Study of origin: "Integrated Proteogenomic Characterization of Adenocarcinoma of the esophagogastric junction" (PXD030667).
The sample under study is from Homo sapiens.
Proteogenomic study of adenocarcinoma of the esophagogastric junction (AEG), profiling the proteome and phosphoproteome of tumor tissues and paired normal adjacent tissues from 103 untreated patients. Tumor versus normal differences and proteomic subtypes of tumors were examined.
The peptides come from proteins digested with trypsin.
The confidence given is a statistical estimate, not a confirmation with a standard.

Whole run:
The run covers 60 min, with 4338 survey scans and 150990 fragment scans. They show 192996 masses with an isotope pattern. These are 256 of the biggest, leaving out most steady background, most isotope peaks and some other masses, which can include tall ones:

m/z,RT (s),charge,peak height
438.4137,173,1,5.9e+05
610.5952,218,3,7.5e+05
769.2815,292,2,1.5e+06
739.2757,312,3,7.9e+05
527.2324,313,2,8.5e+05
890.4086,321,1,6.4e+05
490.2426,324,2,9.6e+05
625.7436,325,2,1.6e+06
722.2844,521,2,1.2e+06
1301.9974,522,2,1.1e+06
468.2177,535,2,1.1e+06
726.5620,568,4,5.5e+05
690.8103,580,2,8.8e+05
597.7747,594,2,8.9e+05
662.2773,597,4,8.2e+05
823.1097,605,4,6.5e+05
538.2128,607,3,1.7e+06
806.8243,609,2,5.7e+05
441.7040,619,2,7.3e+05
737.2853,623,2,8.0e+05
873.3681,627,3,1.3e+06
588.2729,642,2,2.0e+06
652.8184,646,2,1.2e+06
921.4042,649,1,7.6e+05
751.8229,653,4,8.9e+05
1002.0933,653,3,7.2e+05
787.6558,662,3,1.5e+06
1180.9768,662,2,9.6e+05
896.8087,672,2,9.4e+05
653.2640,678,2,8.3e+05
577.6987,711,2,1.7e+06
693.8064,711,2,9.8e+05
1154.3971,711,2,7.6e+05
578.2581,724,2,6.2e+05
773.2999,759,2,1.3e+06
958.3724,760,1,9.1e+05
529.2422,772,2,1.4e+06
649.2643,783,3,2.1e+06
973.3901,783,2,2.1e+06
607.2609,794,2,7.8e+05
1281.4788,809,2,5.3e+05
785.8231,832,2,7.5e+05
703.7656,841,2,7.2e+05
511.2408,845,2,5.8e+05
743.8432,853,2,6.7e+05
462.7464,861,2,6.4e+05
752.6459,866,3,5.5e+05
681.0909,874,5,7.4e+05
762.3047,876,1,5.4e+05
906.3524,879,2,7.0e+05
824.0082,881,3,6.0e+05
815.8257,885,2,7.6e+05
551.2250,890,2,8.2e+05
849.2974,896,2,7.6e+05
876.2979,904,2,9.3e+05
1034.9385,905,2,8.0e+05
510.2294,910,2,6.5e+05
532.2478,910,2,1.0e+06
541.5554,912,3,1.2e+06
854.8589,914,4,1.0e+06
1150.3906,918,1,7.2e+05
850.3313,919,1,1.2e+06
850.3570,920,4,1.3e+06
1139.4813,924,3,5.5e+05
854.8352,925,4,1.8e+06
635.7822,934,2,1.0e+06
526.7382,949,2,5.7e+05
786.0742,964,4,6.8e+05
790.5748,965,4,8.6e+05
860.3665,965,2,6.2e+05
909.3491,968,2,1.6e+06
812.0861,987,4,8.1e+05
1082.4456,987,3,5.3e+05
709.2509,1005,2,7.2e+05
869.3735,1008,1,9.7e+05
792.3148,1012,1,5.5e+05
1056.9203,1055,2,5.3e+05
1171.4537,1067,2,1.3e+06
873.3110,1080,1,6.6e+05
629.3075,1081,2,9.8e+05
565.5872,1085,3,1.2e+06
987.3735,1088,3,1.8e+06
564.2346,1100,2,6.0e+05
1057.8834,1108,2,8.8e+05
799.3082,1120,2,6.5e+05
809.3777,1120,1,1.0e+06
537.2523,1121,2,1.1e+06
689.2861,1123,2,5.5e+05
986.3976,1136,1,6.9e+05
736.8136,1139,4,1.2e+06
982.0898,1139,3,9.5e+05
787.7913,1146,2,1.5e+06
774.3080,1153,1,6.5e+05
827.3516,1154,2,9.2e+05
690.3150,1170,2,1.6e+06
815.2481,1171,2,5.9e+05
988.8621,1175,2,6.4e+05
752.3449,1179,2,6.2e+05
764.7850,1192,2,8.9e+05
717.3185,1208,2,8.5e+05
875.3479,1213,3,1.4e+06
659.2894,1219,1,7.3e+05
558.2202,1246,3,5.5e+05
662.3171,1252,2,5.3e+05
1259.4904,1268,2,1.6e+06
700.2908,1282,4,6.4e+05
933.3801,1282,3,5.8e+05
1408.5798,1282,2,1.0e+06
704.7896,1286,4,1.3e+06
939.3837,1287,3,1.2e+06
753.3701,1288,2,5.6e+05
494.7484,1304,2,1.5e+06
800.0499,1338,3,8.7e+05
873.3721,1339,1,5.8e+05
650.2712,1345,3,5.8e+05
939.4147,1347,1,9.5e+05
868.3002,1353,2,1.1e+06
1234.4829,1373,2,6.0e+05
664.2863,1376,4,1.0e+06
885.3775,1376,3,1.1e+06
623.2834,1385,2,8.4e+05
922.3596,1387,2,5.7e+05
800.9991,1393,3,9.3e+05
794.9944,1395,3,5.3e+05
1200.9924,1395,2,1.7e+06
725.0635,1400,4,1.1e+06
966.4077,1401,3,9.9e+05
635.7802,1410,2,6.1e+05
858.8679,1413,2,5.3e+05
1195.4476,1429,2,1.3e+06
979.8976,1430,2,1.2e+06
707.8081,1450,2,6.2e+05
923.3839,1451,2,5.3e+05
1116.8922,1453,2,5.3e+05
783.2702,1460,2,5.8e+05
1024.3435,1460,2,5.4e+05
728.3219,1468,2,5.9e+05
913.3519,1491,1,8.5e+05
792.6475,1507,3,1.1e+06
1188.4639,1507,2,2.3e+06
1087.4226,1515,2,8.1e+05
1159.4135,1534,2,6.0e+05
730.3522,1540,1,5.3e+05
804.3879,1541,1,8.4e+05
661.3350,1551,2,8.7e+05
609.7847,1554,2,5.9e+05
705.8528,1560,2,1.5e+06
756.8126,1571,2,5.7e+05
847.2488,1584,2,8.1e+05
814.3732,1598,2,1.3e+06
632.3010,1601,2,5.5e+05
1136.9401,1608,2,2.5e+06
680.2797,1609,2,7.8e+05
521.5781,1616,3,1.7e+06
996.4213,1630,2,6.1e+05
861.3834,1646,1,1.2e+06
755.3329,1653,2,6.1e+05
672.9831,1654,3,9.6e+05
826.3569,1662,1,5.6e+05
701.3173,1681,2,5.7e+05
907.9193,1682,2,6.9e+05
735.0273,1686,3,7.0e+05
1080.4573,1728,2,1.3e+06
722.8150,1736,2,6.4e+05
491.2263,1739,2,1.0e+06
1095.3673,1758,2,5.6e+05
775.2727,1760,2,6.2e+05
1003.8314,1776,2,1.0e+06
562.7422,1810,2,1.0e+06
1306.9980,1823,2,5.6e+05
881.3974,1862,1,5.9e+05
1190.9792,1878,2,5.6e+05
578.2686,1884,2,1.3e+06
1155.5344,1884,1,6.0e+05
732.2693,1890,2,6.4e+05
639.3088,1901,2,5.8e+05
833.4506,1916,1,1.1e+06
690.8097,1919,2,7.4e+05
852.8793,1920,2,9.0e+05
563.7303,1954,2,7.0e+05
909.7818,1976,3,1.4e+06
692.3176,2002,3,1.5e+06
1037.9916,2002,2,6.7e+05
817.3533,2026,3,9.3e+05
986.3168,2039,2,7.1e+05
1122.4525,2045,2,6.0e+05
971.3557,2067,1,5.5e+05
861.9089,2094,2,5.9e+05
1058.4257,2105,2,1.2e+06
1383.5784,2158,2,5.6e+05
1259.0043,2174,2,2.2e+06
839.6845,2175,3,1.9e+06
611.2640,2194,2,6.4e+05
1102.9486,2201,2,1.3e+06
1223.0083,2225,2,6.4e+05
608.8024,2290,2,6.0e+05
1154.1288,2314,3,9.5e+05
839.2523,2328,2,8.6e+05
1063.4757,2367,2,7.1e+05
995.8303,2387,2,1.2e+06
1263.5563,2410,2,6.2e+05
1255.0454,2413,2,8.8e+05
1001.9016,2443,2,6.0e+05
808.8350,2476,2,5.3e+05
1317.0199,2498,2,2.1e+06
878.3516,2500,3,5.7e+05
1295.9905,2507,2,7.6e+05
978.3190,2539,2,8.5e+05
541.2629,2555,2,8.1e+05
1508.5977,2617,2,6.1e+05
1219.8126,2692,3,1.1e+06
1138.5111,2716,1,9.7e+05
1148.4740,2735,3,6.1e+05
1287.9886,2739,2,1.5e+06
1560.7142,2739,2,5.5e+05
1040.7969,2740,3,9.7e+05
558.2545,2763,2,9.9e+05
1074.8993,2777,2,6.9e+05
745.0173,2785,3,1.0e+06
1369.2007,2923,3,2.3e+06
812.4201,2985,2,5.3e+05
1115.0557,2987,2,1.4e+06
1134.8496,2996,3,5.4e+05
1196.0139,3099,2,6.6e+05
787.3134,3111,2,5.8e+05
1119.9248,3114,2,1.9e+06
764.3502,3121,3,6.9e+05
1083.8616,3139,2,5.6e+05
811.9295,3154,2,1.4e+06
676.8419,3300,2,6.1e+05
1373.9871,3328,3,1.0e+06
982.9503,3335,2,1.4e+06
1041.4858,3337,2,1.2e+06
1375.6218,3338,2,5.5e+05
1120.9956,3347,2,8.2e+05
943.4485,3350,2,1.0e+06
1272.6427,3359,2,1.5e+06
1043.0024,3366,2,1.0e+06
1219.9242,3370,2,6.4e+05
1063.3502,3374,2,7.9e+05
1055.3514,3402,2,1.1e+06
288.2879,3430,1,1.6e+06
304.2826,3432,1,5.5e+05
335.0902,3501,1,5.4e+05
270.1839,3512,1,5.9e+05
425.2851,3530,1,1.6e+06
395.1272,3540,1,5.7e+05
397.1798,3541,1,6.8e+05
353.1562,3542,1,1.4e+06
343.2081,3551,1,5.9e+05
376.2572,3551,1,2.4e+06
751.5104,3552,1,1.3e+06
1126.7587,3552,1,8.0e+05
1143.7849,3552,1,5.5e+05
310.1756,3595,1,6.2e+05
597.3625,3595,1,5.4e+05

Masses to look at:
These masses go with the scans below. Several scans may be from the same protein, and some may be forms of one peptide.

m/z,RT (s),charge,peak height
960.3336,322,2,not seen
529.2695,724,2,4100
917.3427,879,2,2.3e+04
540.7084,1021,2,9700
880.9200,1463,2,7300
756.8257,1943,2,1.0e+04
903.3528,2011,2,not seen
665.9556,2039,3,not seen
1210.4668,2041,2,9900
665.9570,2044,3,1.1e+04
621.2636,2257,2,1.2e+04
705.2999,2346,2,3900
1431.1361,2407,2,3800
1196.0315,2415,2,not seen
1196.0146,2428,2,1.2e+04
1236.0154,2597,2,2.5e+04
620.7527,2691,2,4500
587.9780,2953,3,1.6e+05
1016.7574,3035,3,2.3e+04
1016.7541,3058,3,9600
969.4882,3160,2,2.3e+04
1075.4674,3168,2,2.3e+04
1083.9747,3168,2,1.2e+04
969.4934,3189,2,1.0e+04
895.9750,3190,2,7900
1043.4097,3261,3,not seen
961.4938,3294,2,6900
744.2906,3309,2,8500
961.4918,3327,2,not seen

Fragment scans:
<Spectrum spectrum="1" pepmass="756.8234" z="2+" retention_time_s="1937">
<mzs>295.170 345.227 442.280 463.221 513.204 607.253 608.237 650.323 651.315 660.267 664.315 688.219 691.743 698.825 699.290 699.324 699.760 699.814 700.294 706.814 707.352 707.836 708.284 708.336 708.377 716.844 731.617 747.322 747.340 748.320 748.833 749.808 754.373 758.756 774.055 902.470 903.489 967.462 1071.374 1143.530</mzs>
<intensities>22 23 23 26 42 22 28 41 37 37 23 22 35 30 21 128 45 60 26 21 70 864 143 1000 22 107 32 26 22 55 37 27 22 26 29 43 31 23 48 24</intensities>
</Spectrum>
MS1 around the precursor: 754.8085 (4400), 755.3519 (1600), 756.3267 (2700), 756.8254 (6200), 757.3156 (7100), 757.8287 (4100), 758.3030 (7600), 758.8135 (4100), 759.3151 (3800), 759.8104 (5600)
Candidates: {"DRDGS(ph)FPSEPGLR": 0.95}
Fragment ions: 708.34 (precursor-H3PO4++ 13C) | 707.84 (precursor-H3PO4++) | 699.32 (y12++) | 748.32 (precursor-NH3++) | 1071.37 (b9) | 902.47 (y8) | 513.20 (b5-H3PO4) | 650.32 (y12-H3PO4++) | 660.27 (b6-H3PO4) | 1143.53 (y11-H3PO4) | 442.28 (y4) | 345.23 (y3)

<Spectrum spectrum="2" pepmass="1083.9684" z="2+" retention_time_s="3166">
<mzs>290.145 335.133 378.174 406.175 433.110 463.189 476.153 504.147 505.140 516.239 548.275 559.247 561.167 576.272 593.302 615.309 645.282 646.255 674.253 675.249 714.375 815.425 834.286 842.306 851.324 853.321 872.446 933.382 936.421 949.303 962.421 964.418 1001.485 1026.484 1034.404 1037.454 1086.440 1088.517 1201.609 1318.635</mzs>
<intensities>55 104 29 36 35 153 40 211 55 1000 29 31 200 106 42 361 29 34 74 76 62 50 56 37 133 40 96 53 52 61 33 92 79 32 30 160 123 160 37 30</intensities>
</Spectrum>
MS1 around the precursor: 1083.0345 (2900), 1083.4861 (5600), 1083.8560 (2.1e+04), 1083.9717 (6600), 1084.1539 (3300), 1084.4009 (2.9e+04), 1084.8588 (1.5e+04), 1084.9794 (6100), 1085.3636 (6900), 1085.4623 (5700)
Candidates: {"QPS(ph)GAGLC(cam)DISEGTVVPEDR": 0.99}
Fragment ions: 516.24 (y4) | 615.31 (y5) | 504.15 (b5-NH3) | 561.17 (b6-NH3) | 1088.52 (y10) | 872.45 (y8) | 1001.49 (y9) | 674.25 (b7-NH3) | 714.38 (y6) | 949.30 (b9-NH3) | 834.29 (b8-NH3) | 290.15 (y2) | 815.43 (y7) | 593.30 (b7-H3PO4) | 1201.61 (y11) | 433.11 (b4-NH3) | 962.42 (y18-H2O++)

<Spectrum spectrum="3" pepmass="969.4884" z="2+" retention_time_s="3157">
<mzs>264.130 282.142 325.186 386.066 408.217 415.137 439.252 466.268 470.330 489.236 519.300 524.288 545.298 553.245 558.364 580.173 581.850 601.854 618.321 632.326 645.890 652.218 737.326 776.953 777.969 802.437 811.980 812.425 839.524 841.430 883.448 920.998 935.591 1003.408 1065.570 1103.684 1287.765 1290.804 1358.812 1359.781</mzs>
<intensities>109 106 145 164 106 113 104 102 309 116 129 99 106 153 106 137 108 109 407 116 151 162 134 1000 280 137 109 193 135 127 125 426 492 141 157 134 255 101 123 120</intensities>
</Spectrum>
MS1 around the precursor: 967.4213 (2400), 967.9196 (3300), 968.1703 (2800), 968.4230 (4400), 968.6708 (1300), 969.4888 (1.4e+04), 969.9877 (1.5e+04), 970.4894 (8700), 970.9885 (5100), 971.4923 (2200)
Candidates: {"M(ox)AS(ph)PPAPSPAPPAISPIIK": 0.90}
Fragment ions: 776.95 (y16++) | 935.59 (y9) | 470.33 (y4) | 1287.77 (y13) | 553.25 (b6-H3PO4) | 1003.41 (b10) | 580.17 (b5) | 1103.68 (y11) | 737.33 (b8-H3PO4) | 1358.81 (y14) | 466.27 (int. PPAIS)

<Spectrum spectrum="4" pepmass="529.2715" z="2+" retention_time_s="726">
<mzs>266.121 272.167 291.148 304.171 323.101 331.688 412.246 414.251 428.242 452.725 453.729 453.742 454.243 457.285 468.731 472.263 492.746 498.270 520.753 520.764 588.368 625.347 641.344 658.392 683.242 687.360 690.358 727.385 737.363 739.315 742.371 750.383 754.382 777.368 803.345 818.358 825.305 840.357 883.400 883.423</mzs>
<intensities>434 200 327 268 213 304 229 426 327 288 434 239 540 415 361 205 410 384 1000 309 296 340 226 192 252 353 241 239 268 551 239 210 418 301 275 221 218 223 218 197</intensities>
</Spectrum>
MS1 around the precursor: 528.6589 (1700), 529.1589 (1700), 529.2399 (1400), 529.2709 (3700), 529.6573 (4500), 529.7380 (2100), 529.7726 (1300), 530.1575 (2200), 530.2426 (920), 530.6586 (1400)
Candidates: none found

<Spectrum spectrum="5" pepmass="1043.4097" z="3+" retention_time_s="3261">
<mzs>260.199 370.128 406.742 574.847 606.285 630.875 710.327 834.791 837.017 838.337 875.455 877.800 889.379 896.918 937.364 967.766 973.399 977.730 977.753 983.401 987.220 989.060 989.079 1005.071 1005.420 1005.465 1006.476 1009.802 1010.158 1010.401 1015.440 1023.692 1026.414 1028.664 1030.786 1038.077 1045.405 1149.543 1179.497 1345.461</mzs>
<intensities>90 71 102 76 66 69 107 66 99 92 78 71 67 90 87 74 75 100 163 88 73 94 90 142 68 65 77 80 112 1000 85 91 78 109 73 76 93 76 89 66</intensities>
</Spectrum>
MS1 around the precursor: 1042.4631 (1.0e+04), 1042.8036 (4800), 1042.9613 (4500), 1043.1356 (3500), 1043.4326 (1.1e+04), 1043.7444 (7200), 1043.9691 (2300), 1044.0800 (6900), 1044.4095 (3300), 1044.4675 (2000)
Candidates: unknown

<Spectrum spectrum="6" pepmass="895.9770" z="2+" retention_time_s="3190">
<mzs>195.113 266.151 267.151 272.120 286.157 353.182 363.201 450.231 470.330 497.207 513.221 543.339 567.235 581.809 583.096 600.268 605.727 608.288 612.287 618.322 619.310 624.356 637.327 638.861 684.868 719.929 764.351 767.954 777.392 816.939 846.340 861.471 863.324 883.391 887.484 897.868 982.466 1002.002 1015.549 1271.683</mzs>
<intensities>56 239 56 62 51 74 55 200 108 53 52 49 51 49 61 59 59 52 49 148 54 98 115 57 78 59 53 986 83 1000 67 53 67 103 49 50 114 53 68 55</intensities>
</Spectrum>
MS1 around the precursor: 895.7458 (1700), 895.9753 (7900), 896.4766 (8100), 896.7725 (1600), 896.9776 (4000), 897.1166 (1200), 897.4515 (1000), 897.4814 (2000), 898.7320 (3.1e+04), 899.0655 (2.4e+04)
Candidates: {"ASPPAPSPAPPAIS(ph)PIIK": 0.70, "something unlisted": 0.30}
Fragment ions: 816.94 (y16++) | 767.95 (y16-H3PO4++) | 450.23 (int. PPAPS) | 637.33 (y5) | 470.33 (y4) | 353.18 (b4) | 1015.55 (y9) | 195.11 (int. PP) | 363.20 (int. PPAP) | 619.31 (y5-H2O) | 543.34 (y11-H3PO4++)

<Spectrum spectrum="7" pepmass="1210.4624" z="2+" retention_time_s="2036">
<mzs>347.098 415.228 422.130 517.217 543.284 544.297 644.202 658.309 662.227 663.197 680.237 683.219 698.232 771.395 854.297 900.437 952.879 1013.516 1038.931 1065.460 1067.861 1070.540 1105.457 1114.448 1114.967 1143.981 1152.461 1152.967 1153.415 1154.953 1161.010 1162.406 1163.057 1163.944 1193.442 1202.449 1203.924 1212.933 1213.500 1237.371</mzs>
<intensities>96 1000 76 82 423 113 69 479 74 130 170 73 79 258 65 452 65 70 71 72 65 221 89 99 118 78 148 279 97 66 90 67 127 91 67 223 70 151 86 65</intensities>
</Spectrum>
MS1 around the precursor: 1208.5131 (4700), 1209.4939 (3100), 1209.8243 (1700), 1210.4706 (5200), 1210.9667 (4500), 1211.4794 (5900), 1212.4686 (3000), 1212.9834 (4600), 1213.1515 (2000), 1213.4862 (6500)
Candidates: {"C(cam)SSSSGGGSS(ph)GDEDGLELDGAPGGGK": 0.50, "C(cam)SSSSGGGS(ph)SGDEDGLELDGAPGGGK": 0.30, "C(cam)SSSS(ph)GGGSSGDEDGLELDGAPGGGK": 0.05, "something unlisted": 0.15}
The doubt is over which residue is modified.
Fragment ions (top candidate): 415.23 (y5) | 658.31 (y8) | 900.44 (y10) | 543.28 (y7) | 771.40 (y9) | 1070.54 (y12) | 422.13 (b4) | 1013.52 (y11)

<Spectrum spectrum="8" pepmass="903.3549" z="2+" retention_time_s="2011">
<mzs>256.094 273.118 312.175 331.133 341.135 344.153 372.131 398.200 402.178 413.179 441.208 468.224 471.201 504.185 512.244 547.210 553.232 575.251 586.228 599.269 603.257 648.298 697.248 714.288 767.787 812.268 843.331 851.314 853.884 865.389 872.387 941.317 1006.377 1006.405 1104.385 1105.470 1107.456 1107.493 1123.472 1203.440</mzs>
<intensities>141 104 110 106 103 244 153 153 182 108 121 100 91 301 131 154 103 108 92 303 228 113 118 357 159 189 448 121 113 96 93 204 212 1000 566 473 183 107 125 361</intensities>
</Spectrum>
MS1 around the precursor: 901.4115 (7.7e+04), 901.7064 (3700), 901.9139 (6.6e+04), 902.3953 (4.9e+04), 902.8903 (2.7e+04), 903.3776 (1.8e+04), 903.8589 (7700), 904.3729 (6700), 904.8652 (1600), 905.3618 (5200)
Candidates: {"NSAAC(cam)VVYEDMSHS(ph)R": 0.55, "NSAAC(cam)VVYEDMS(ph)HSR": 0.45}
The doubt is over which residue is modified.
Fragment ions (top candidate): 1006.41 (y8-H3PO4) | 1104.39 (y8) | 1105.47 (y9-H3PO4) | 843.33 (y7-H3PO4) | 1203.44 (y9) | 714.29 (y6-H3PO4) | 599.27 (y5-H3PO4) | 504.19 (b5) | 344.15 (b4) | 603.26 (b6) | 941.32 (y7) | 812.27 (y6) | 402.18 (int. AAC(cam)V) | 256.09 (b3-NH3) | 697.25 (y5) | 273.12 (b3) | 553.23 (y9-H3PO4++) | 468.22 (y4-H3PO4) | 865.39 (b8) | 586.23 (b6-NH3)

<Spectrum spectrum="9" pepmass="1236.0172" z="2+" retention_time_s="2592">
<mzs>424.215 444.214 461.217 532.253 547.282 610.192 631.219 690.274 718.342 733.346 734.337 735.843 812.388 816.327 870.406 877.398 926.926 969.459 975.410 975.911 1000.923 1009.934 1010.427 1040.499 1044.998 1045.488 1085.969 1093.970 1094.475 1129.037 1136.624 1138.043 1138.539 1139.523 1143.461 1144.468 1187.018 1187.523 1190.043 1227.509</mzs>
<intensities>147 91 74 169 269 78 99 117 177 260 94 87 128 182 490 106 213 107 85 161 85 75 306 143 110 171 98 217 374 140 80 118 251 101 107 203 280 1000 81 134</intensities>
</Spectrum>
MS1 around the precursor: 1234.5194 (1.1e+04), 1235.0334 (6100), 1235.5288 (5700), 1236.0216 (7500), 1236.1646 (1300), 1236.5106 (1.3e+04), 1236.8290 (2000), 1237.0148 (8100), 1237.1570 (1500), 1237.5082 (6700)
Candidates: {"VSPAS(ph)PAGS(ph)PSADFAVHGESLGDR": 0.60, "VSPAS(ph)PAGSPS(ph)ADFAVHGESLGDR": 0.20, "VS(ph)PASPAGS(ph)PSADFAVHGESLGDR": 0.05, "something unlisted": 0.15}
The doubt is over which residue is modified.
Fragment ions (top candidate): 870.41 (y8) | 1094.48 (y22-H3PO4++ 13C) | 1187.02 (precursor-H3PO4++) | 547.28 (y5) | 733.35 (y7) | 1093.97 (y22-H3PO4++) | 816.33 (b9-H3PO4) | 975.91 (y19++ 13C) | 424.22 (b5-H3PO4) | 1040.50 (y10) | 1227.51 (precursor-NH3++) | 690.27 (b7) | 969.46 (y9) | 975.41 (y19++) | 1009.93 (y20-H3PO4++)

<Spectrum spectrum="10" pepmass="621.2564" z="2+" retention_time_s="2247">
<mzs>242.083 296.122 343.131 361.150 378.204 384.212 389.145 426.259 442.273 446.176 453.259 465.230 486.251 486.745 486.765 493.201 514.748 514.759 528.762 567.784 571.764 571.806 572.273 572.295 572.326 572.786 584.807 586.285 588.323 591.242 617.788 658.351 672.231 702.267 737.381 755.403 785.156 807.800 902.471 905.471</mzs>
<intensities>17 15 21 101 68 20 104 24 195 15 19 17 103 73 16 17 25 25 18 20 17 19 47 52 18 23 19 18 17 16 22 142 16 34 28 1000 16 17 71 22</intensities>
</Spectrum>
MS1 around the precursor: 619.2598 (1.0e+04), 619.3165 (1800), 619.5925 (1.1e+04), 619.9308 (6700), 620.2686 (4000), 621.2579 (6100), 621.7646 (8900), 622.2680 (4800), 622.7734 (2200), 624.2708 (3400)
Candidates: {"DGS(ph)FPSEPGLR": 0.99}
Fragment ions: 755.40 (y7) | 442.27 (y4) | 658.35 (y6) | 389.15 (b4-H3PO4) | 486.25 (y9-H3PO4++) | 902.47 (y8) | 378.20 (y7++) | 572.27 (precursor-H3PO4++) | 702.27 (b7-H3PO4) | 514.76 (y10-H3PO4++)

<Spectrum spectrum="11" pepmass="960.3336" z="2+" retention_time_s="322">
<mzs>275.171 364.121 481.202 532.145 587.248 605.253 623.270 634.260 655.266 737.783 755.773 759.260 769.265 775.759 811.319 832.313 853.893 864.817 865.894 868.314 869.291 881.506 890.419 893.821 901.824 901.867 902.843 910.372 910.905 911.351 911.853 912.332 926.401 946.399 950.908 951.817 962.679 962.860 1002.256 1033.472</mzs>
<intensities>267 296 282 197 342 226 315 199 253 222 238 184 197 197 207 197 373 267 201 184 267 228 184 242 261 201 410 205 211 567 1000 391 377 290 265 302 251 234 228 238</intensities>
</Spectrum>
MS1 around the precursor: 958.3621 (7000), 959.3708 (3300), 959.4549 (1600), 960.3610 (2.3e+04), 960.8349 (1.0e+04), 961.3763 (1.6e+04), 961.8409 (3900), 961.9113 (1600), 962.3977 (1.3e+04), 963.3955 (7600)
Candidates: {"S(ph)PTSGSSSPHNS(ph)DDEQK": 0.15, "S(ph)PTSGSSS(ph)PHNSDDEQK": 0.15, "SPTSGSSS(ph)PHNS(ph)DDEQK": 0.05, "something unlisted": 0.65}
The doubt is over which residue is modified.
Fragment ions (top candidate): 911.85 (precursor-H3PO4++ 13C) | 911.35 (precursor-H3PO4++) | 951.82 (precursor-NH3++) | 275.17 (y2) | 634.26 (y5) | 769.27 (y14-NH3++) | 868.31 (b9)

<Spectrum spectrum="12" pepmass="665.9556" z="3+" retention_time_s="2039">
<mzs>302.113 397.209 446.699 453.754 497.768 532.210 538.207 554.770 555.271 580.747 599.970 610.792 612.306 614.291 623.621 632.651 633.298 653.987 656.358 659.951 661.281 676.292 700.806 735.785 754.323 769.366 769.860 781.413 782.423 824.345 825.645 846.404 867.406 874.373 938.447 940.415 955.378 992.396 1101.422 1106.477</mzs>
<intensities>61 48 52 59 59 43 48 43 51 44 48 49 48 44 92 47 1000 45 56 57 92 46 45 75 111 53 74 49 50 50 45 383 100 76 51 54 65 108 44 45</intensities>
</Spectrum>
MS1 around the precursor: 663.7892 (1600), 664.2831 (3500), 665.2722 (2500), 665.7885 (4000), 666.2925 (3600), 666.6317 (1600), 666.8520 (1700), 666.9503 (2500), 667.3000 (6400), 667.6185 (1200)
Candidates: {"S(ph)HPGPVVHISDNPMDEGK": 0.90}
Fragment ions: 633.30 (precursor-H3PO4+++) | 846.40 (y16++) | 754.32 (b7) | 992.40 (y9) | 453.75 (b9-H3PO4++) | 659.95 (precursor-H2O+++) | 769.37 (y14++) | 397.21 (b8-H3PO4++) | 676.29 (y6) | 700.81 (b13-NH3++)

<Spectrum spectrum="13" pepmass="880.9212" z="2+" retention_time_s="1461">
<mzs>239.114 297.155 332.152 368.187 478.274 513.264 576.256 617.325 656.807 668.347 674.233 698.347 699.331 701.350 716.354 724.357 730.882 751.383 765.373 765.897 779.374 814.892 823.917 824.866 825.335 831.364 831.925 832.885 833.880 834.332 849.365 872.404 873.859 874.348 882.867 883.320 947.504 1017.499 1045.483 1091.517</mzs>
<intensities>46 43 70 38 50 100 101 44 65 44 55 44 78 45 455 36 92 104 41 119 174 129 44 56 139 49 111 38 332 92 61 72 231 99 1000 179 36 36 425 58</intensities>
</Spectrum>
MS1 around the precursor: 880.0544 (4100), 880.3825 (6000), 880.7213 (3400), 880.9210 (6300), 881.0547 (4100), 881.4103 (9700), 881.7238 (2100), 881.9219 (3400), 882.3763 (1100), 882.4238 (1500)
Candidates: {"APQAGSRT(ph)PVPSTVQAN": 0.95, "APQAGS(ph)RTPVPSTVQAN": 0.05}
The doubt is over which residue is modified.
Fragment ions (top candidate): 716.35 (y7) | 1045.48 (b10) | 779.37 (b15++) | 814.89 (b16++) | 765.90 (b16-H3PO4++) | 831.93 (precursor-H3PO4++) | 751.38 (b8-H3PO4) | 513.26 (int. PSTVQ) | 699.33 (y7-NH3) | 872.40 (precursor-NH3++) | 332.15 (y3) | 656.81 (b13-H2O++) | 849.37 (b8) | 668.35 (b7) | 698.35 (y7-H2O) | 297.16 (b3) | 947.50 (b10-H3PO4)

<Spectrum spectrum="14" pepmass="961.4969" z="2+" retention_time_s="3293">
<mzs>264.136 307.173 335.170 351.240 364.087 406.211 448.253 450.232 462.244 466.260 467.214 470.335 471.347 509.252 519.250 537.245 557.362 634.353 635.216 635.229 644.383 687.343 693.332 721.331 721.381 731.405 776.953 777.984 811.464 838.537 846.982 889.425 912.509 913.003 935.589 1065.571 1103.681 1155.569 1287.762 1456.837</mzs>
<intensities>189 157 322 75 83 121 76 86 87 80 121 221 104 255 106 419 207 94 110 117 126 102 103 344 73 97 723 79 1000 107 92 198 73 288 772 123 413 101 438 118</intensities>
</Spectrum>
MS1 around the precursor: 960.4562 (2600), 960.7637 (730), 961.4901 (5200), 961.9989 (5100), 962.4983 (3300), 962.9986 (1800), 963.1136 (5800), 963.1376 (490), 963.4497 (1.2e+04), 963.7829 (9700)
Relative to scan 3, this peptide measures about 15.98 Da lighter. Recurring here: scan 3's y4, y9, y11, y13 and y16++.
Candidates: {"MAS(ph)PPAPSPAPPAISPIIK": 0.99}
Fragment ions: 811.46 (y17-H3PO4++) | 935.59 (y9) | 776.95 (y16++) | 1287.76 (y13) | 537.25 (b6-H3PO4) | 1103.68 (y11) | 721.33 (b8-H3PO4) | 470.34 (y4) | 557.36 (y5) | 889.43 (b10-H3PO4) | 644.38 (y13++) | 635.23 (b6) | 838.54 (y8) | 846.98 (y18-H3PO4++) | 450.23 (int. PPAPS) | 912.51 (precursor-H3PO4++)

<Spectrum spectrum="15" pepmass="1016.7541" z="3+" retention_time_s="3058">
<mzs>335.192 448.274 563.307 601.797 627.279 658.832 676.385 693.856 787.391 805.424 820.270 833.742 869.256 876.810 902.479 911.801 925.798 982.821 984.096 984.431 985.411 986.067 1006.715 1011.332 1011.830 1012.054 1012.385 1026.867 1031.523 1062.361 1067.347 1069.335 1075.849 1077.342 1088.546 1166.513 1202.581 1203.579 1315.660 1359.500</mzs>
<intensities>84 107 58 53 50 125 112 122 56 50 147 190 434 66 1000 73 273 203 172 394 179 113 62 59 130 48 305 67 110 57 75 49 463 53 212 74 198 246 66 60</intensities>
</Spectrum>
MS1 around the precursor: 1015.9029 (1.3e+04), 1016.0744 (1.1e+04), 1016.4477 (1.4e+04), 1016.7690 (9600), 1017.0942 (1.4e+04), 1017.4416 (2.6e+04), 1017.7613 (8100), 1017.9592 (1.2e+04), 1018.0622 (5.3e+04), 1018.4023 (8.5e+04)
Candidates: {"LSFDSSPTSSTDGHSSYGLDS(ph)GFC(cam)TISR": 0.15, "LSFDSSPTSSTDGHSSYGLDSGFC(cam)TIS(ph)R": 0.15, "LSFDSS(ph)PTSSTDGHSSYGLDSGFC(cam)TISR": 0.10, "LSFDSSPTSSTDGHSSYGLDSGFC(cam)T(ph)ISR": 0.05, "something unlisted": 0.55}
The doubt is over which residue is modified.
Fragment ions (top candidate): 984.43 (precursor-H3PO4+++ 13C) | 984.10 (precursor-H3PO4+++)

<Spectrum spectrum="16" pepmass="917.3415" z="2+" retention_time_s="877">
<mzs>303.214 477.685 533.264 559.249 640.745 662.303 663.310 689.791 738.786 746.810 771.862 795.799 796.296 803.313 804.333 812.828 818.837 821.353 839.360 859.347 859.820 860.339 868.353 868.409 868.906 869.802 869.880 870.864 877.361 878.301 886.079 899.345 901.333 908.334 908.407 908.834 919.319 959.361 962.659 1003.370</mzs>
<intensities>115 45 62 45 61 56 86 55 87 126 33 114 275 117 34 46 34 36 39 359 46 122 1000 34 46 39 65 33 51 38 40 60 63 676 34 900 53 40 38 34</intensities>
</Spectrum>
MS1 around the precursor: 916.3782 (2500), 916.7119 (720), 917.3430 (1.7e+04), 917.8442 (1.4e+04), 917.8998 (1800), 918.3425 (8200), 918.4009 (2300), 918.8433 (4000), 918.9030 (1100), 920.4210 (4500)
Candidates: unidentified

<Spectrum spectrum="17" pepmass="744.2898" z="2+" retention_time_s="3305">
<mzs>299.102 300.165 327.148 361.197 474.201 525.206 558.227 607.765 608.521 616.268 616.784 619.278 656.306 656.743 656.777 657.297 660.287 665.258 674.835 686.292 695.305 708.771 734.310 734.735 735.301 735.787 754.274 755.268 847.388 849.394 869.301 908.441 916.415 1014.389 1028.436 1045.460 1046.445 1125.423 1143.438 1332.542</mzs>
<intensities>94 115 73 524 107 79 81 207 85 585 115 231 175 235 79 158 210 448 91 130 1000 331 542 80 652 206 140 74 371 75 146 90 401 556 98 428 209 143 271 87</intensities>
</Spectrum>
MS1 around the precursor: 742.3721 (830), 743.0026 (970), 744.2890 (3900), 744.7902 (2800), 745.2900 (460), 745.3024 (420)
Candidates: {"ASWES(ph)LDEEWR": 0.99}
Fragment ions: 695.31 (precursor-H3PO4++) | 735.30 (precursor-H2O++) | 616.27 (y9-H3PO4++) | 1014.39 (y7) | 734.31 (y5) | 361.20 (y2) | 665.26 (y9++) | 1045.46 (y8-H3PO4) | 916.42 (y7-H3PO4) | 847.39 (y6) | 708.77 (y10++) | 1143.44 (y8) | 656.74 (y9-NH3++) | 619.28 (y4) | 735.79 (precursor-NH3++) | 656.31 (b6-H3PO4) | 869.30 (b7) | 1125.42 (y8-H2O) | 754.27 (b6) | 474.20 (b4) | 327.15 (b3-H2O)

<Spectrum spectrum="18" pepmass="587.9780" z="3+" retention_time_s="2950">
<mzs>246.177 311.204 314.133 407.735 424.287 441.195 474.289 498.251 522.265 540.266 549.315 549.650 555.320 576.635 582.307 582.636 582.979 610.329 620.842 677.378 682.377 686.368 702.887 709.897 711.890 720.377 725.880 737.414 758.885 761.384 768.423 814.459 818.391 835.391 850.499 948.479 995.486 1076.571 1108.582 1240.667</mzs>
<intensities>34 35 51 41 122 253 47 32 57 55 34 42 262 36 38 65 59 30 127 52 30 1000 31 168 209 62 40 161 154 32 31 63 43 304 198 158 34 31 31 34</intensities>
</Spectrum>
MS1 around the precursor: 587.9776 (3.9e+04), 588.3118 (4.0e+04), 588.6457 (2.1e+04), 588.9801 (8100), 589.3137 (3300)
Candidates: {"KLS(ph)LPTDLKPDLDVK": 0.99}
Fragment ions: 686.37 (y6) | 835.39 (b7) | 555.32 (precursor-H3PO4+++) | 441.20 (int. PDLD) | 711.89 (y13-H3PO4++) | 850.50 (b8-H3PO4) | 709.90 (b13-H3PO4++) | 737.41 (b7-H3PO4) | 948.48 (b8) | 758.89 (b13++) | 620.84 (y11++) | 424.29 (b4-H3PO4) | 582.64 (precursor-NH3+++ 13C) | 814.46 (y7) | 720.38 (b6) | 522.27 (b4) | 540.27 (int. PDLDV) | 677.38 (y12++) | 314.13 (int. PTD) | 474.29 (y4) | 407.74 (y7++) | 582.31 (precursor-NH3+++) | 311.20 (b3-H3PO4) | 1240.67 (y11) | 246.18 (y2) | 768.42 (y14-H3PO4++) | 1076.57 (b9)

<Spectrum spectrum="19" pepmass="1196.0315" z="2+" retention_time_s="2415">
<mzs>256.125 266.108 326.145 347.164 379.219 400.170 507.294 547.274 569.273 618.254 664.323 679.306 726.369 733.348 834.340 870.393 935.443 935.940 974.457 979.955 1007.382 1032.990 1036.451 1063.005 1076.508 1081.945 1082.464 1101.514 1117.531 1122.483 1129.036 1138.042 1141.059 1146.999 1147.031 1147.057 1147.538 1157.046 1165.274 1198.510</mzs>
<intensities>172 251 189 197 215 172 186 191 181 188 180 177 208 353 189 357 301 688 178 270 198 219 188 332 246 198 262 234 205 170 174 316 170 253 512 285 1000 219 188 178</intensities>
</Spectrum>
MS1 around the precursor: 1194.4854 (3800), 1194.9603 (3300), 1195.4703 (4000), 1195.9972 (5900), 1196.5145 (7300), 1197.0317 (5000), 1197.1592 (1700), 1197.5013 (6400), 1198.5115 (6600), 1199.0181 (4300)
Candidates: {"VS(ph)PASPAGSPSADFAVHGESLGDR": 0.80, "VSPAS(ph)PAGSPSADFAVHGESLGDR": 0.10}
The doubt is over which residue is modified.
Fragment ions (top candidate): 870.39 (y8) | 733.35 (y7) | 1063.01 (y22++) | 935.44 (y19++) | 1147.06 (precursor-H3PO4++) | 347.16 (y3) | 547.27 (y5) | 834.34 (b9)

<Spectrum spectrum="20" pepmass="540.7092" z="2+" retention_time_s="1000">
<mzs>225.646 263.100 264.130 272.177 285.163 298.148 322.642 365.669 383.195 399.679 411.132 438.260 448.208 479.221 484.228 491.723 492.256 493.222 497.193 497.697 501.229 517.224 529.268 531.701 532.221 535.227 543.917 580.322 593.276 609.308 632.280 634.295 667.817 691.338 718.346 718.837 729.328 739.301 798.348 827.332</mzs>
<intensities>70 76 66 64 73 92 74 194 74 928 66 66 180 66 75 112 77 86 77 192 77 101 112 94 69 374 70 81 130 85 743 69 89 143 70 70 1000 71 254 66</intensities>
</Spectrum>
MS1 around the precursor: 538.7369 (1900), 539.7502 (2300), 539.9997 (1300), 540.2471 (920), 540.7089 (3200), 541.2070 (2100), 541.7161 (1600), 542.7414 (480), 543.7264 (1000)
Candidates: {"SPS(ph)PPEAC(cam)R": 0.99}
Fragment ions: 729.33 (y6) | 399.68 (y7-H3PO4++) | 632.28 (y5) | 535.23 (y4) | 798.35 (y7-H3PO4) | 448.21 (y8-H3PO4++) | 491.72 (precursor-H3PO4++) | 517.22 (y4-H2O) | 531.70 (precursor-H2O++) | 497.19 (y8++)

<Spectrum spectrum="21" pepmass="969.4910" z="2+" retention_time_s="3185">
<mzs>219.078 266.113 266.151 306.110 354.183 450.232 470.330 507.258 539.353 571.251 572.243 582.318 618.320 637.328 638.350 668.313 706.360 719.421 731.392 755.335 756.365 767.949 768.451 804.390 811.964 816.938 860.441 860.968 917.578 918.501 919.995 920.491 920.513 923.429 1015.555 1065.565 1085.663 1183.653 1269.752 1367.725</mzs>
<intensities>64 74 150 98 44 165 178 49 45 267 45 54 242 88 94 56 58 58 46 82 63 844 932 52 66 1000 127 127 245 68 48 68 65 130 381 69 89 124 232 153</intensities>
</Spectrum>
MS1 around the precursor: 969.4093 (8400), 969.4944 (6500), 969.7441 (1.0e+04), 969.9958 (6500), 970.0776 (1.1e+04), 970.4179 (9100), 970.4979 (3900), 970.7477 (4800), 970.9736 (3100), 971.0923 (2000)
Candidates: {"M(ox)ASPPAPSPAPPAIS(ph)PIIK": 0.99}
Fragment ions: 816.94 (y16++) | 768.45 (y16-H3PO4++ 13C) | 767.95 (y16-H3PO4++) | 1015.56 (y9) | 571.25 (b6) | 917.58 (y9-H3PO4) | 1269.75 (y13-H3PO4) | 470.33 (y4) | 450.23 (int. PPAPS) | 1367.73 (y13) | 266.15 (int. PPA) | 923.43 (b10) | 1183.65 (y11) | 306.11 (b3) | 1085.66 (y11-H3PO4) | 637.33 (y5) | 755.34 (b8) | 918.50 (y8) | 920.49 (precursor-H3PO4++) | 219.08 (b2) | 719.42 (y15-H3PO4++) | 539.35 (y5-H3PO4)

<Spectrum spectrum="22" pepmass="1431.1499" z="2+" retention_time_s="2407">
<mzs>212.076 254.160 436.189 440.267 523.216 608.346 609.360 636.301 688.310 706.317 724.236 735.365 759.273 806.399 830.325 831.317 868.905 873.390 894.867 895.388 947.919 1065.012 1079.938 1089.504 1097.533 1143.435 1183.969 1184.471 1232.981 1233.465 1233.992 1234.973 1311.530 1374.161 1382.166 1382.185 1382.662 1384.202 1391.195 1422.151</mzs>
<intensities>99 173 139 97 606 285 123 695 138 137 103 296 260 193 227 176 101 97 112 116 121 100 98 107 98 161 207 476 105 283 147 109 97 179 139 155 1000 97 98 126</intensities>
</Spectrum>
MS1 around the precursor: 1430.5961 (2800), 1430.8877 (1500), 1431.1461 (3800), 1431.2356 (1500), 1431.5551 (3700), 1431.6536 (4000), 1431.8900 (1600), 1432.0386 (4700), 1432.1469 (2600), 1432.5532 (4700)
Candidates: {"RPVSVS(ph)PSSSQEISENQYAVIC(cam)SEK": 0.60, "RPVS(ph)VSPSSSQEISENQYAVIC(cam)SEK": 0.25, "something unlisted": 0.15}
The doubt is over which residue is modified.
Fragment ions (top candidate): 636.30 (y5) | 523.22 (y4) | 735.37 (y6) | 608.35 (b6-H3PO4) | 806.40 (y7) | 254.16 (b2) | 1382.17 (precursor-H3PO4++) | 688.31 (b6-H2O) | 706.32 (b6) | 1422.15 (precursor-H2O++) | 1097.53 (y9) | 440.27 (b4) | 873.39 (b8-NH3)

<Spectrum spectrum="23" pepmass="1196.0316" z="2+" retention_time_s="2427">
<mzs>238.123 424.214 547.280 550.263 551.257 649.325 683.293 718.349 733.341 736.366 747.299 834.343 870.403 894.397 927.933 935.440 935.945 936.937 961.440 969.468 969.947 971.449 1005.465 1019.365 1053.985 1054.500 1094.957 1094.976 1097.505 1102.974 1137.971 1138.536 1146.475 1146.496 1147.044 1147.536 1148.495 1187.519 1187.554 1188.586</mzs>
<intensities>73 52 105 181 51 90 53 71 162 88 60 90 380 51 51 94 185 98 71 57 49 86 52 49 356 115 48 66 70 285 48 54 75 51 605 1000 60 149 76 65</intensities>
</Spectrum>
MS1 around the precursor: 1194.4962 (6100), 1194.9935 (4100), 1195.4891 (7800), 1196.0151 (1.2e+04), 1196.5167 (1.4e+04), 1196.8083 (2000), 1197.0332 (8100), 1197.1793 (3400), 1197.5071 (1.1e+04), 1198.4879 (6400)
Candidates: {"VSPAS(ph)PAGSPSADFAVHGESLGDR": 0.85, "something unlisted": 0.15}
Fragment ions: 1147.54 (precursor-H3PO4++ 13C) | 1147.04 (precursor-H3PO4++) | 870.40 (y8) | 1053.99 (y22-H3PO4++) | 1102.97 (y22++) | 935.95 (y19++ 13C) | 733.34 (y7) | 1187.52 (precursor-NH3++) | 547.28 (y5) | 935.44 (y19++) | 834.34 (b9) | 649.33 (b8-H3PO4) | 736.37 (b9-H3PO4) | 1187.55 (y11) | 1097.51 (y23-H3PO4++) | 747.30 (b8) | 969.47 (y9) | 1005.47 (y21-H3PO4++) | 424.21 (b5-H3PO4) | 1146.50 (y23++) | 969.95 (y20-H3PO4++) | 1137.97 (y23-NH3++)

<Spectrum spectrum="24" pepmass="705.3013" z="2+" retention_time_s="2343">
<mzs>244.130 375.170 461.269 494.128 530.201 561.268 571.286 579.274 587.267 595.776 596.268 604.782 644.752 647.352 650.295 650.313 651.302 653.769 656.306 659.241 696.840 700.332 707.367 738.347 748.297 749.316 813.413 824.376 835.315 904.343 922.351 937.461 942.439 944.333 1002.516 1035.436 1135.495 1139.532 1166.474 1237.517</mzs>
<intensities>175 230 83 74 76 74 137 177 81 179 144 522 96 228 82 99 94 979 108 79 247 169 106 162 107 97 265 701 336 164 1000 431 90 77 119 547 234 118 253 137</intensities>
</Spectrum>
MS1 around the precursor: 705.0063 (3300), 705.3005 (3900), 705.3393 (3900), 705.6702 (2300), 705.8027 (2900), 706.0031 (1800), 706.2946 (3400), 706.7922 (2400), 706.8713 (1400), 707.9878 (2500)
Candidates: {"TAAMLSSAESFS(ph)K": 0.60, "TAAMLSSAES(ph)FSK": 0.40}
The doubt is over which residue is modified.
Fragment ions (top candidate): 922.35 (y8) | 824.38 (y8-H3PO4) | 1035.44 (y9) | 937.46 (y9-H3PO4) | 835.32 (y7) | 1166.47 (y10) | 375.17 (b4) | 579.27 (y5-H3PO4) | 244.13 (b3) | 904.34 (y8-H2O) | 1237.52 (y11) | 1139.53 (y11-H3PO4) | 656.31 (precursor-H3PO4++) | 748.30 (y6) | 650.31 (y6-H3PO4) | 659.24 (y5-H2O) | 530.20 (y4-H2O)

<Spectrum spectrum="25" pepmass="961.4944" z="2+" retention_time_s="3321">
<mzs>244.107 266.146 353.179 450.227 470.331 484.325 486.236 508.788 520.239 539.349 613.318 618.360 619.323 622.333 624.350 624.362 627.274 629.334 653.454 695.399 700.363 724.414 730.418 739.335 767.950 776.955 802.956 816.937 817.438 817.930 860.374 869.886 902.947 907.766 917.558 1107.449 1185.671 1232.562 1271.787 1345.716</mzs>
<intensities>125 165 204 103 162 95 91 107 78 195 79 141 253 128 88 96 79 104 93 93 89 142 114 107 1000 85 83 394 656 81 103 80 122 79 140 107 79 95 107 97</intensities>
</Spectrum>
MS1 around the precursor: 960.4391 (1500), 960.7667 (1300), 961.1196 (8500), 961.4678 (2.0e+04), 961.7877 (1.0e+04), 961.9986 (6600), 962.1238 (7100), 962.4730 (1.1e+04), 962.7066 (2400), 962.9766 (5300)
Compared with scan 21, this peptide measures about 15.99 Da lighter. Shared peaks include scan 21's y4 and y16++. Moved by the same mass: that scan's b8 to 739.34.
Candidates: {"MASPPAPSPAPPAIS(ph)PIIK": 0.60, "something unlisted": 0.40}
Fragment ions: 767.95 (y16-H3PO4++) | 817.44 (y16++ 13C) | 816.94 (y16++) | 619.32 (y5-H2O) | 539.35 (y5-H3PO4) | 470.33 (y4) | 739.34 (b8)

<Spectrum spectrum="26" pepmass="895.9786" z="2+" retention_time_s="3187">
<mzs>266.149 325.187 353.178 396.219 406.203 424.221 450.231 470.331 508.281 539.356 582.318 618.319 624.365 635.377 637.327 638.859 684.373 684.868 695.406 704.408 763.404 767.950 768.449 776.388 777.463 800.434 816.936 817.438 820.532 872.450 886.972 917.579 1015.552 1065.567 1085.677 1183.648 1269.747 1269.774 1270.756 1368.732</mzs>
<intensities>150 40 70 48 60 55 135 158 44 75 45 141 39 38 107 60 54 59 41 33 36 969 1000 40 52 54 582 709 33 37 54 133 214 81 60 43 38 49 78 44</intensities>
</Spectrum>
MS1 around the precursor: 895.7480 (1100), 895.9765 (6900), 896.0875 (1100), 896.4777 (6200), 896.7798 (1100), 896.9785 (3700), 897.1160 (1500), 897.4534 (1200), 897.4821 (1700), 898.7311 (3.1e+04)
Against scan 21, the neutral mass is about 147.02 Da lighter. The two peak together, so the shorter may have broken off the longer in the ion source. Shared peaks include that scan's y4, y5, y9, y11 and y16++. Moved by the same mass: scan 21's b6 to 424.22 (b5 here), b10 to 776.39 (b9 here).
Candidates: {"ASPPAPSPAPPAIS(ph)PIIK": 0.90}
Fragment ions: 768.45 (y16-H3PO4++ 13C) | 767.95 (y16-H3PO4++) | 817.44 (y16++ 13C) | 816.94 (y16++) | 1015.55 (y9) | 470.33 (y4) | 266.15 (int. PPA) | 450.23 (int. PPAPS) | 917.58 (y9-H3PO4) | 637.33 (y5) | 539.36 (y5-H3PO4) | 353.18 (b4) | 406.20 (b5-H2O) | 1085.68 (y11-H3PO4) | 684.87 (y13++ 13C) | 424.22 (b5) | 684.37 (y13++) | 886.97 (precursor-H2O++) | 396.22 (a5) | 508.28 (y9++) | 1183.65 (y11) | 776.39 (b9) | 325.19 (a4) | 635.38 (y13-H3PO4++) | 1269.75 (y13-H3PO4) | 820.53 (y8-H3PO4)

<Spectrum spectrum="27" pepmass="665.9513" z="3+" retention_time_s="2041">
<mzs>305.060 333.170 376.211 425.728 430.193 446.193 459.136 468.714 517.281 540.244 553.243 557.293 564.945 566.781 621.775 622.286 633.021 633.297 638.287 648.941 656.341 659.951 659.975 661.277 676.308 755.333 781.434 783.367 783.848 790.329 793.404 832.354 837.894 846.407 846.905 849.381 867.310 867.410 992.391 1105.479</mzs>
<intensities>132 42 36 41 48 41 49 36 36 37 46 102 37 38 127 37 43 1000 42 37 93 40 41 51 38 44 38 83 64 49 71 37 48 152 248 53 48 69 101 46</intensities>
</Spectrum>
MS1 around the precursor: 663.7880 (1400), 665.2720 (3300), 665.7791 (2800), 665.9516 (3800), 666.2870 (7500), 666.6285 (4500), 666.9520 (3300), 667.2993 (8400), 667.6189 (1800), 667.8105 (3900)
The same precursor as scan 12 and at about the same time. Recurring here: scan 12's y6, y9 and y16++.
Candidates: {"S(ph)HPGPVVHISDNPMDEGK": 0.99}
Fragment ions: 633.30 (precursor-H3PO4+++) | 846.91 (y16++ 13C) | 846.41 (y16++) | 305.06 (b2) | 621.78 (y11++) | 557.29 (b6-H3PO4) | 992.39 (y9) | 656.34 (b7-H3PO4) | 783.37 (b15-H3PO4++) | 793.40 (b8-H3PO4) | 459.14 (b4) | 790.33 (y7) | 430.19 (y4-H2O) | 837.89 (y16-NH3++) | 1105.48 (y10) | 553.24 (y10++) | 333.17 (y3) | 446.19 (b8++) | 659.95 (precursor-H2O+++) | 676.31 (y6) | 832.35 (b15++)

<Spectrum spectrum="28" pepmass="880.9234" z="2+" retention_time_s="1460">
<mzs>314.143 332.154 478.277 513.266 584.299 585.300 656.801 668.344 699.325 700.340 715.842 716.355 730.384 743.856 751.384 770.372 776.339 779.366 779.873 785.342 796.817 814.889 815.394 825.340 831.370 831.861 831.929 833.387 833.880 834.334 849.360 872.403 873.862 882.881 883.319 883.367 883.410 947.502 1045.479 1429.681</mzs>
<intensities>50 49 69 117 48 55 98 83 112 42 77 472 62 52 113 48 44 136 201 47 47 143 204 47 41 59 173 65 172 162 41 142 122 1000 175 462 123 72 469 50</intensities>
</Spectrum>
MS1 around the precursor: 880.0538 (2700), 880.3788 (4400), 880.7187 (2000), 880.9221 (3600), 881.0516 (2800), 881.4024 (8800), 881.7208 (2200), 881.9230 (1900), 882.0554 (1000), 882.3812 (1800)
The same precursor as scan 13 and at about the same time. The peaks in common include that scan's b7, b8, b10, b15++, b16++, y3 and y7.
Candidates: {"APQAGSRT(ph)PVPSTVQAN": 0.85, "something unlisted": 0.15}
Fragment ions: 716.36 (y7) | 1045.48 (b10) | 815.39 (b16++ 13C) | 779.87 (b15++ 13C) | 831.93 (precursor-H3PO4++) | 814.89 (b16++) | 872.40 (precursor-NH3++) | 779.37 (b15++) | 513.27 (int. PSTVQ) | 751.38 (b8-H3PO4) | 699.33 (y7-NH3) | 656.80 (b13-H2O++) | 668.34 (b7) | 947.50 (b10-H3PO4) | 730.38 (b15-H3PO4++) | 314.14 (y3-H2O) | 1429.68 (b14) | 332.15 (y3) | 584.30 (int. PSTVQA) | 770.37 (b15-H2O++) | 849.36 (b8)

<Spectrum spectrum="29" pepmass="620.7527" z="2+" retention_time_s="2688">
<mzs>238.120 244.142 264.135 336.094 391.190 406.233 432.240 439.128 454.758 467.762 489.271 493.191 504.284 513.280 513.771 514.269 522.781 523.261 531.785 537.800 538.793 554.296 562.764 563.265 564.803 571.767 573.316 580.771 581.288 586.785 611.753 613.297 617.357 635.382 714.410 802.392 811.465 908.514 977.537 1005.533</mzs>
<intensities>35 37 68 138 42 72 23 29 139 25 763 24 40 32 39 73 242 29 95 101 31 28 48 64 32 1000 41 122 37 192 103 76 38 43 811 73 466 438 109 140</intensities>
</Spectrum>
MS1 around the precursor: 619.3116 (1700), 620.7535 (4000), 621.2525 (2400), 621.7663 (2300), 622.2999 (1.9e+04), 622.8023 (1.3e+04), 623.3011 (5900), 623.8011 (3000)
Candidates: {"RS(ph)DS(ph)LLSFR": 0.50, "RS(ph)DSLLS(ph)FR": 0.30, "RSDS(ph)LLS(ph)FR": 0.05}
The doubt is over which residue is modified.
Fragment ions (top candidate): 571.77 (precursor-H3PO4++) | 611.75 (precursor-H2O++) | 802.39 (y6) | 635.38 (y5) | 504.28 (y4-H2O) | 439.13 (b3)

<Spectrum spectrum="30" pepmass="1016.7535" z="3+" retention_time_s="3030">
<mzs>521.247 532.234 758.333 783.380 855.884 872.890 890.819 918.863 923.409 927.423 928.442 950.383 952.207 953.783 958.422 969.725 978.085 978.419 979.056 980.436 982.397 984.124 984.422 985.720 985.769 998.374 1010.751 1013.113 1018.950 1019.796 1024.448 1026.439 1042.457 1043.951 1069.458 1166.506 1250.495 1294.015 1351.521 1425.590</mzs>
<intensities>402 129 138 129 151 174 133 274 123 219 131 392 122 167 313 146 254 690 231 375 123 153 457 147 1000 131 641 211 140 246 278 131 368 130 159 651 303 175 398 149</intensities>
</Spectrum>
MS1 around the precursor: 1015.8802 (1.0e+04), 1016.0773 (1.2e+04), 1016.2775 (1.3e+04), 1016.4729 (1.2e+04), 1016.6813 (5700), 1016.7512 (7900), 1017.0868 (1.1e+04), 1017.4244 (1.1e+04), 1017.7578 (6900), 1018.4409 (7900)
Candidates: {"LSFDSS(ph)PTSSTDGHSSYGLDSGFC(cam)TISR": 0.30, "LS(ph)FDSSPTSSTDGHSSYGLDSGFC(cam)TISR": 0.15, "LSFDS(ph)SPTSSTDGHSSYGLDSGFC(cam)TISR": 0.10, "something unlisted": 0.45}
The doubt is over which residue is modified.
Fragment ions (top candidate): 1166.51 (y22++) | 1010.75 (precursor-H2O+++) | 980.44 (y18++) | 1042.46 (y9) | 1024.45 (y9-H2O) | 918.86 (b17++) | 979.06 (y27+++) | 927.42 (y8) | 532.23 (b5-H2O) | 783.38 (y6)

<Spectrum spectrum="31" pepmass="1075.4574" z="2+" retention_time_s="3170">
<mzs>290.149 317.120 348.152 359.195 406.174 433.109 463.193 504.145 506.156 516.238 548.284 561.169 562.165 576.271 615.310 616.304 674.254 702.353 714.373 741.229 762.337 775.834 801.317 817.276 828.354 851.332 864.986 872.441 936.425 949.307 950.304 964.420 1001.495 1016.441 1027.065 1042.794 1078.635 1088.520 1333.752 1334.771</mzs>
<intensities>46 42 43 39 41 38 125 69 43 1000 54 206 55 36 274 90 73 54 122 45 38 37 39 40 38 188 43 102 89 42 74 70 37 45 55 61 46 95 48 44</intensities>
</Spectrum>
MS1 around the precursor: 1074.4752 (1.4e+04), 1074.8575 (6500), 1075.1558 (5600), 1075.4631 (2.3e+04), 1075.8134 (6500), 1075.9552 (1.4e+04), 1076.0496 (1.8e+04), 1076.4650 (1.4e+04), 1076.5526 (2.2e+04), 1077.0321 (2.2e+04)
Compared with scan 2, this peptide measures about 17.02 Da lighter. The peaks in common include that scan's y2, y4, y5, y6, y8, y9 and y10.
Candidates: {"(pyro)-QPS(ph)GAGLC(cam)DISEGTVVPEDR": 0.99}
Fragment ions: 516.24 (y4) | 615.31 (y5) | 561.17 (b6) | 851.33 (b9-H3PO4) | 463.19 (b6-H3PO4) | 714.37 (y6) | 872.44 (y8) | 1088.52 (y10) | 674.25 (b7) | 964.42 (b10-H3PO4) | 504.15 (b5) | 290.15 (y2) | 949.31 (b9) | 406.17 (b5-H3PO4) | 433.11 (b4) | 1001.50 (y9) | 576.27 (b7-H3PO4)

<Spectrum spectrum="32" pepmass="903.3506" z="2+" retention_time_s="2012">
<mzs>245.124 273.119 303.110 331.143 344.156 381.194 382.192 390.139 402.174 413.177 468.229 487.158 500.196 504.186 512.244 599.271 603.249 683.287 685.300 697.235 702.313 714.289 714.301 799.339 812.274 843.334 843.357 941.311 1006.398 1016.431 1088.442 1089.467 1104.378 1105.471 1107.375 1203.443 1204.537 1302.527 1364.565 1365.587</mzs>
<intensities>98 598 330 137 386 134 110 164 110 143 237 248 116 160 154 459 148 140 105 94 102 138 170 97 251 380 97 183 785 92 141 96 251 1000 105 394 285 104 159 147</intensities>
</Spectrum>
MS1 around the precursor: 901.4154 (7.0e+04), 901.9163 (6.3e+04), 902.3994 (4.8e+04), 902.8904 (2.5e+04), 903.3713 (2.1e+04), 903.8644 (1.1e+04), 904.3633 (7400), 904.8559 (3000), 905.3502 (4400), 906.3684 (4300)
Candidates: {"NSAAC(cam)VVYEDMSHS(ph)R": 0.55, "NSAAC(cam)VVYEDMS(ph)HSR": 0.45}
The doubt is over which residue is modified.
Fragment ions (top candidate): 1105.47 (y9-H3PO4) | 1006.40 (y8-H3PO4) | 273.12 (b3) | 599.27 (y5-H3PO4) | 1203.44 (y9) | 344.16 (b4) | 843.33 (y7-H3PO4) | 303.11 (int. AAC(cam)) | 1204.54 (y10-H3PO4) | 812.27 (y6) | 1104.38 (y8) | 487.16 (b5-NH3) | 468.23 (y4-H3PO4) | 941.31 (y7) | 714.30 (y6-H3PO4) | 504.19 (b5) | 1364.57 (y11-H3PO4) | 603.25 (b6) | 331.14 (int. AC(cam)V) | 381.19 (y3-H3PO4) | 685.30 (b7-NH3) | 1302.53 (y10) | 702.31 (b7) | 245.12 (a3) | 697.24 (y5)

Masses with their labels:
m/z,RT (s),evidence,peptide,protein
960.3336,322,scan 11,S(ph)PTSGSSSPHNS(ph)DDEQK (only a guess),"STXBP5, if the peptide is right"
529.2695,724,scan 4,unassigned,-
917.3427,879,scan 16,unassigned,-
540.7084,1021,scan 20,SPS(ph)PPEAC(cam)R,IRF8
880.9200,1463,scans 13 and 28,APQAGSRT(ph)PVPSTVQAN (site uncertain),CDC42EP1
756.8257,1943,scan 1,DRDGS(ph)FPSEPGLR,CDC42EP1
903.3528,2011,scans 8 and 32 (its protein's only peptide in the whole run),NSAAC(cam)VVYEDMSHS(ph)R (site uncertain),CD7 (rests on one peptide)
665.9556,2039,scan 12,S(ph)HPGPVVHISDNPMDEGK,STXBP5
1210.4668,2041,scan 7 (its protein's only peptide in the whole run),C(cam)SSSSGGGSS(ph)GDEDGLELDGAPGGGK (site uncertain),RCC2 (rests on one peptide)
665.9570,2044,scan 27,S(ph)HPGPVVHISDNPMDEGK,STXBP5
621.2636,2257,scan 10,DGS(ph)FPSEPGLR,CDC42EP1
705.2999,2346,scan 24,TAAMLSSAESFS(ph)K (site uncertain),STXBP5
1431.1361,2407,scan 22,RPVSVS(ph)PSSSQEISENQYAVIC(cam)SEK (site uncertain),STXBP5
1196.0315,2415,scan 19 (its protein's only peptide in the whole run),VS(ph)PASPAGSPSADFAVHGESLGDR (site uncertain),ENTR1 (rests on one peptide)
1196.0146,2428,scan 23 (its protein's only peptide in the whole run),VSPAS(ph)PAGSPSADFAVHGESLGDR,ENTR1 (rests on one peptide)
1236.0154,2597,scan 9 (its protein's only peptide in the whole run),VSPAS(ph)PAGS(ph)PSADFAVHGESLGDR (site uncertain),ENTR1 (rests on one peptide)
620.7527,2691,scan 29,RS(ph)DS(ph)LLSFR (site uncertain),CDC42EP1
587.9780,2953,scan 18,KLS(ph)LPTDLKPDLDVK,STXBP5
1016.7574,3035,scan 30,LSFDSS(ph)PTSSTDGHSSYGLDSGFC(cam)TISR (only a guess),"CDC42EP1, if the peptide is right"
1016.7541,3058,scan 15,LSFDSSPTSSTDGHSSYGLDS(ph)GFC(cam)TISR (only a guess),"CDC42EP1, if the peptide is right"
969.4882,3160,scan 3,M(ox)AS(ph)PPAPSPAPPAISPIIK,CDC42EP1
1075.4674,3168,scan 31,(pyro)-QPS(ph)GAGLC(cam)DISEGTVVPEDR,STXBP5
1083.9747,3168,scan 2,QPS(ph)GAGLC(cam)DISEGTVVPEDR,STXBP5
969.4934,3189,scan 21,M(ox)ASPPAPSPAPPAIS(ph)PIIK,CDC42EP1
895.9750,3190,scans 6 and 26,ASPPAPSPAPPAIS(ph)PIIK,CDC42EP1
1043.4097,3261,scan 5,unassigned,-
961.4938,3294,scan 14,MAS(ph)PPAPSPAPPAISPIIK,CDC42EP1
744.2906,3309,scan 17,ASWES(ph)LDEEWR,CDC42EP1
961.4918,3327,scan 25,MASPPAPSPAPPAIS(ph)PIIK (uncertain),"CDC42EP1, if the peptide is right"

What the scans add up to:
- Scans 1, 3, 10, 13, 14, 17, 21, 26, 28 and 29: 7 peptides of Cdc42 effector protein 1 (CDC42EP1, Q00587). These scans cover residues 99-117, 176-197 and 349-376 of its 391 residues. Scans 6, 15, 25 and 30 may belong here too.
- Scans 2, 12, 18, 22, 24, 27 and 31: 5 peptides of Syntaxin-binding protein 5 (STXBP5, Q5T5C0). These scans cover residues 193-210, 690-709, 757-771, 897-921 and 1122-1134 of its 1151 residues. Scan 11 may belong here too.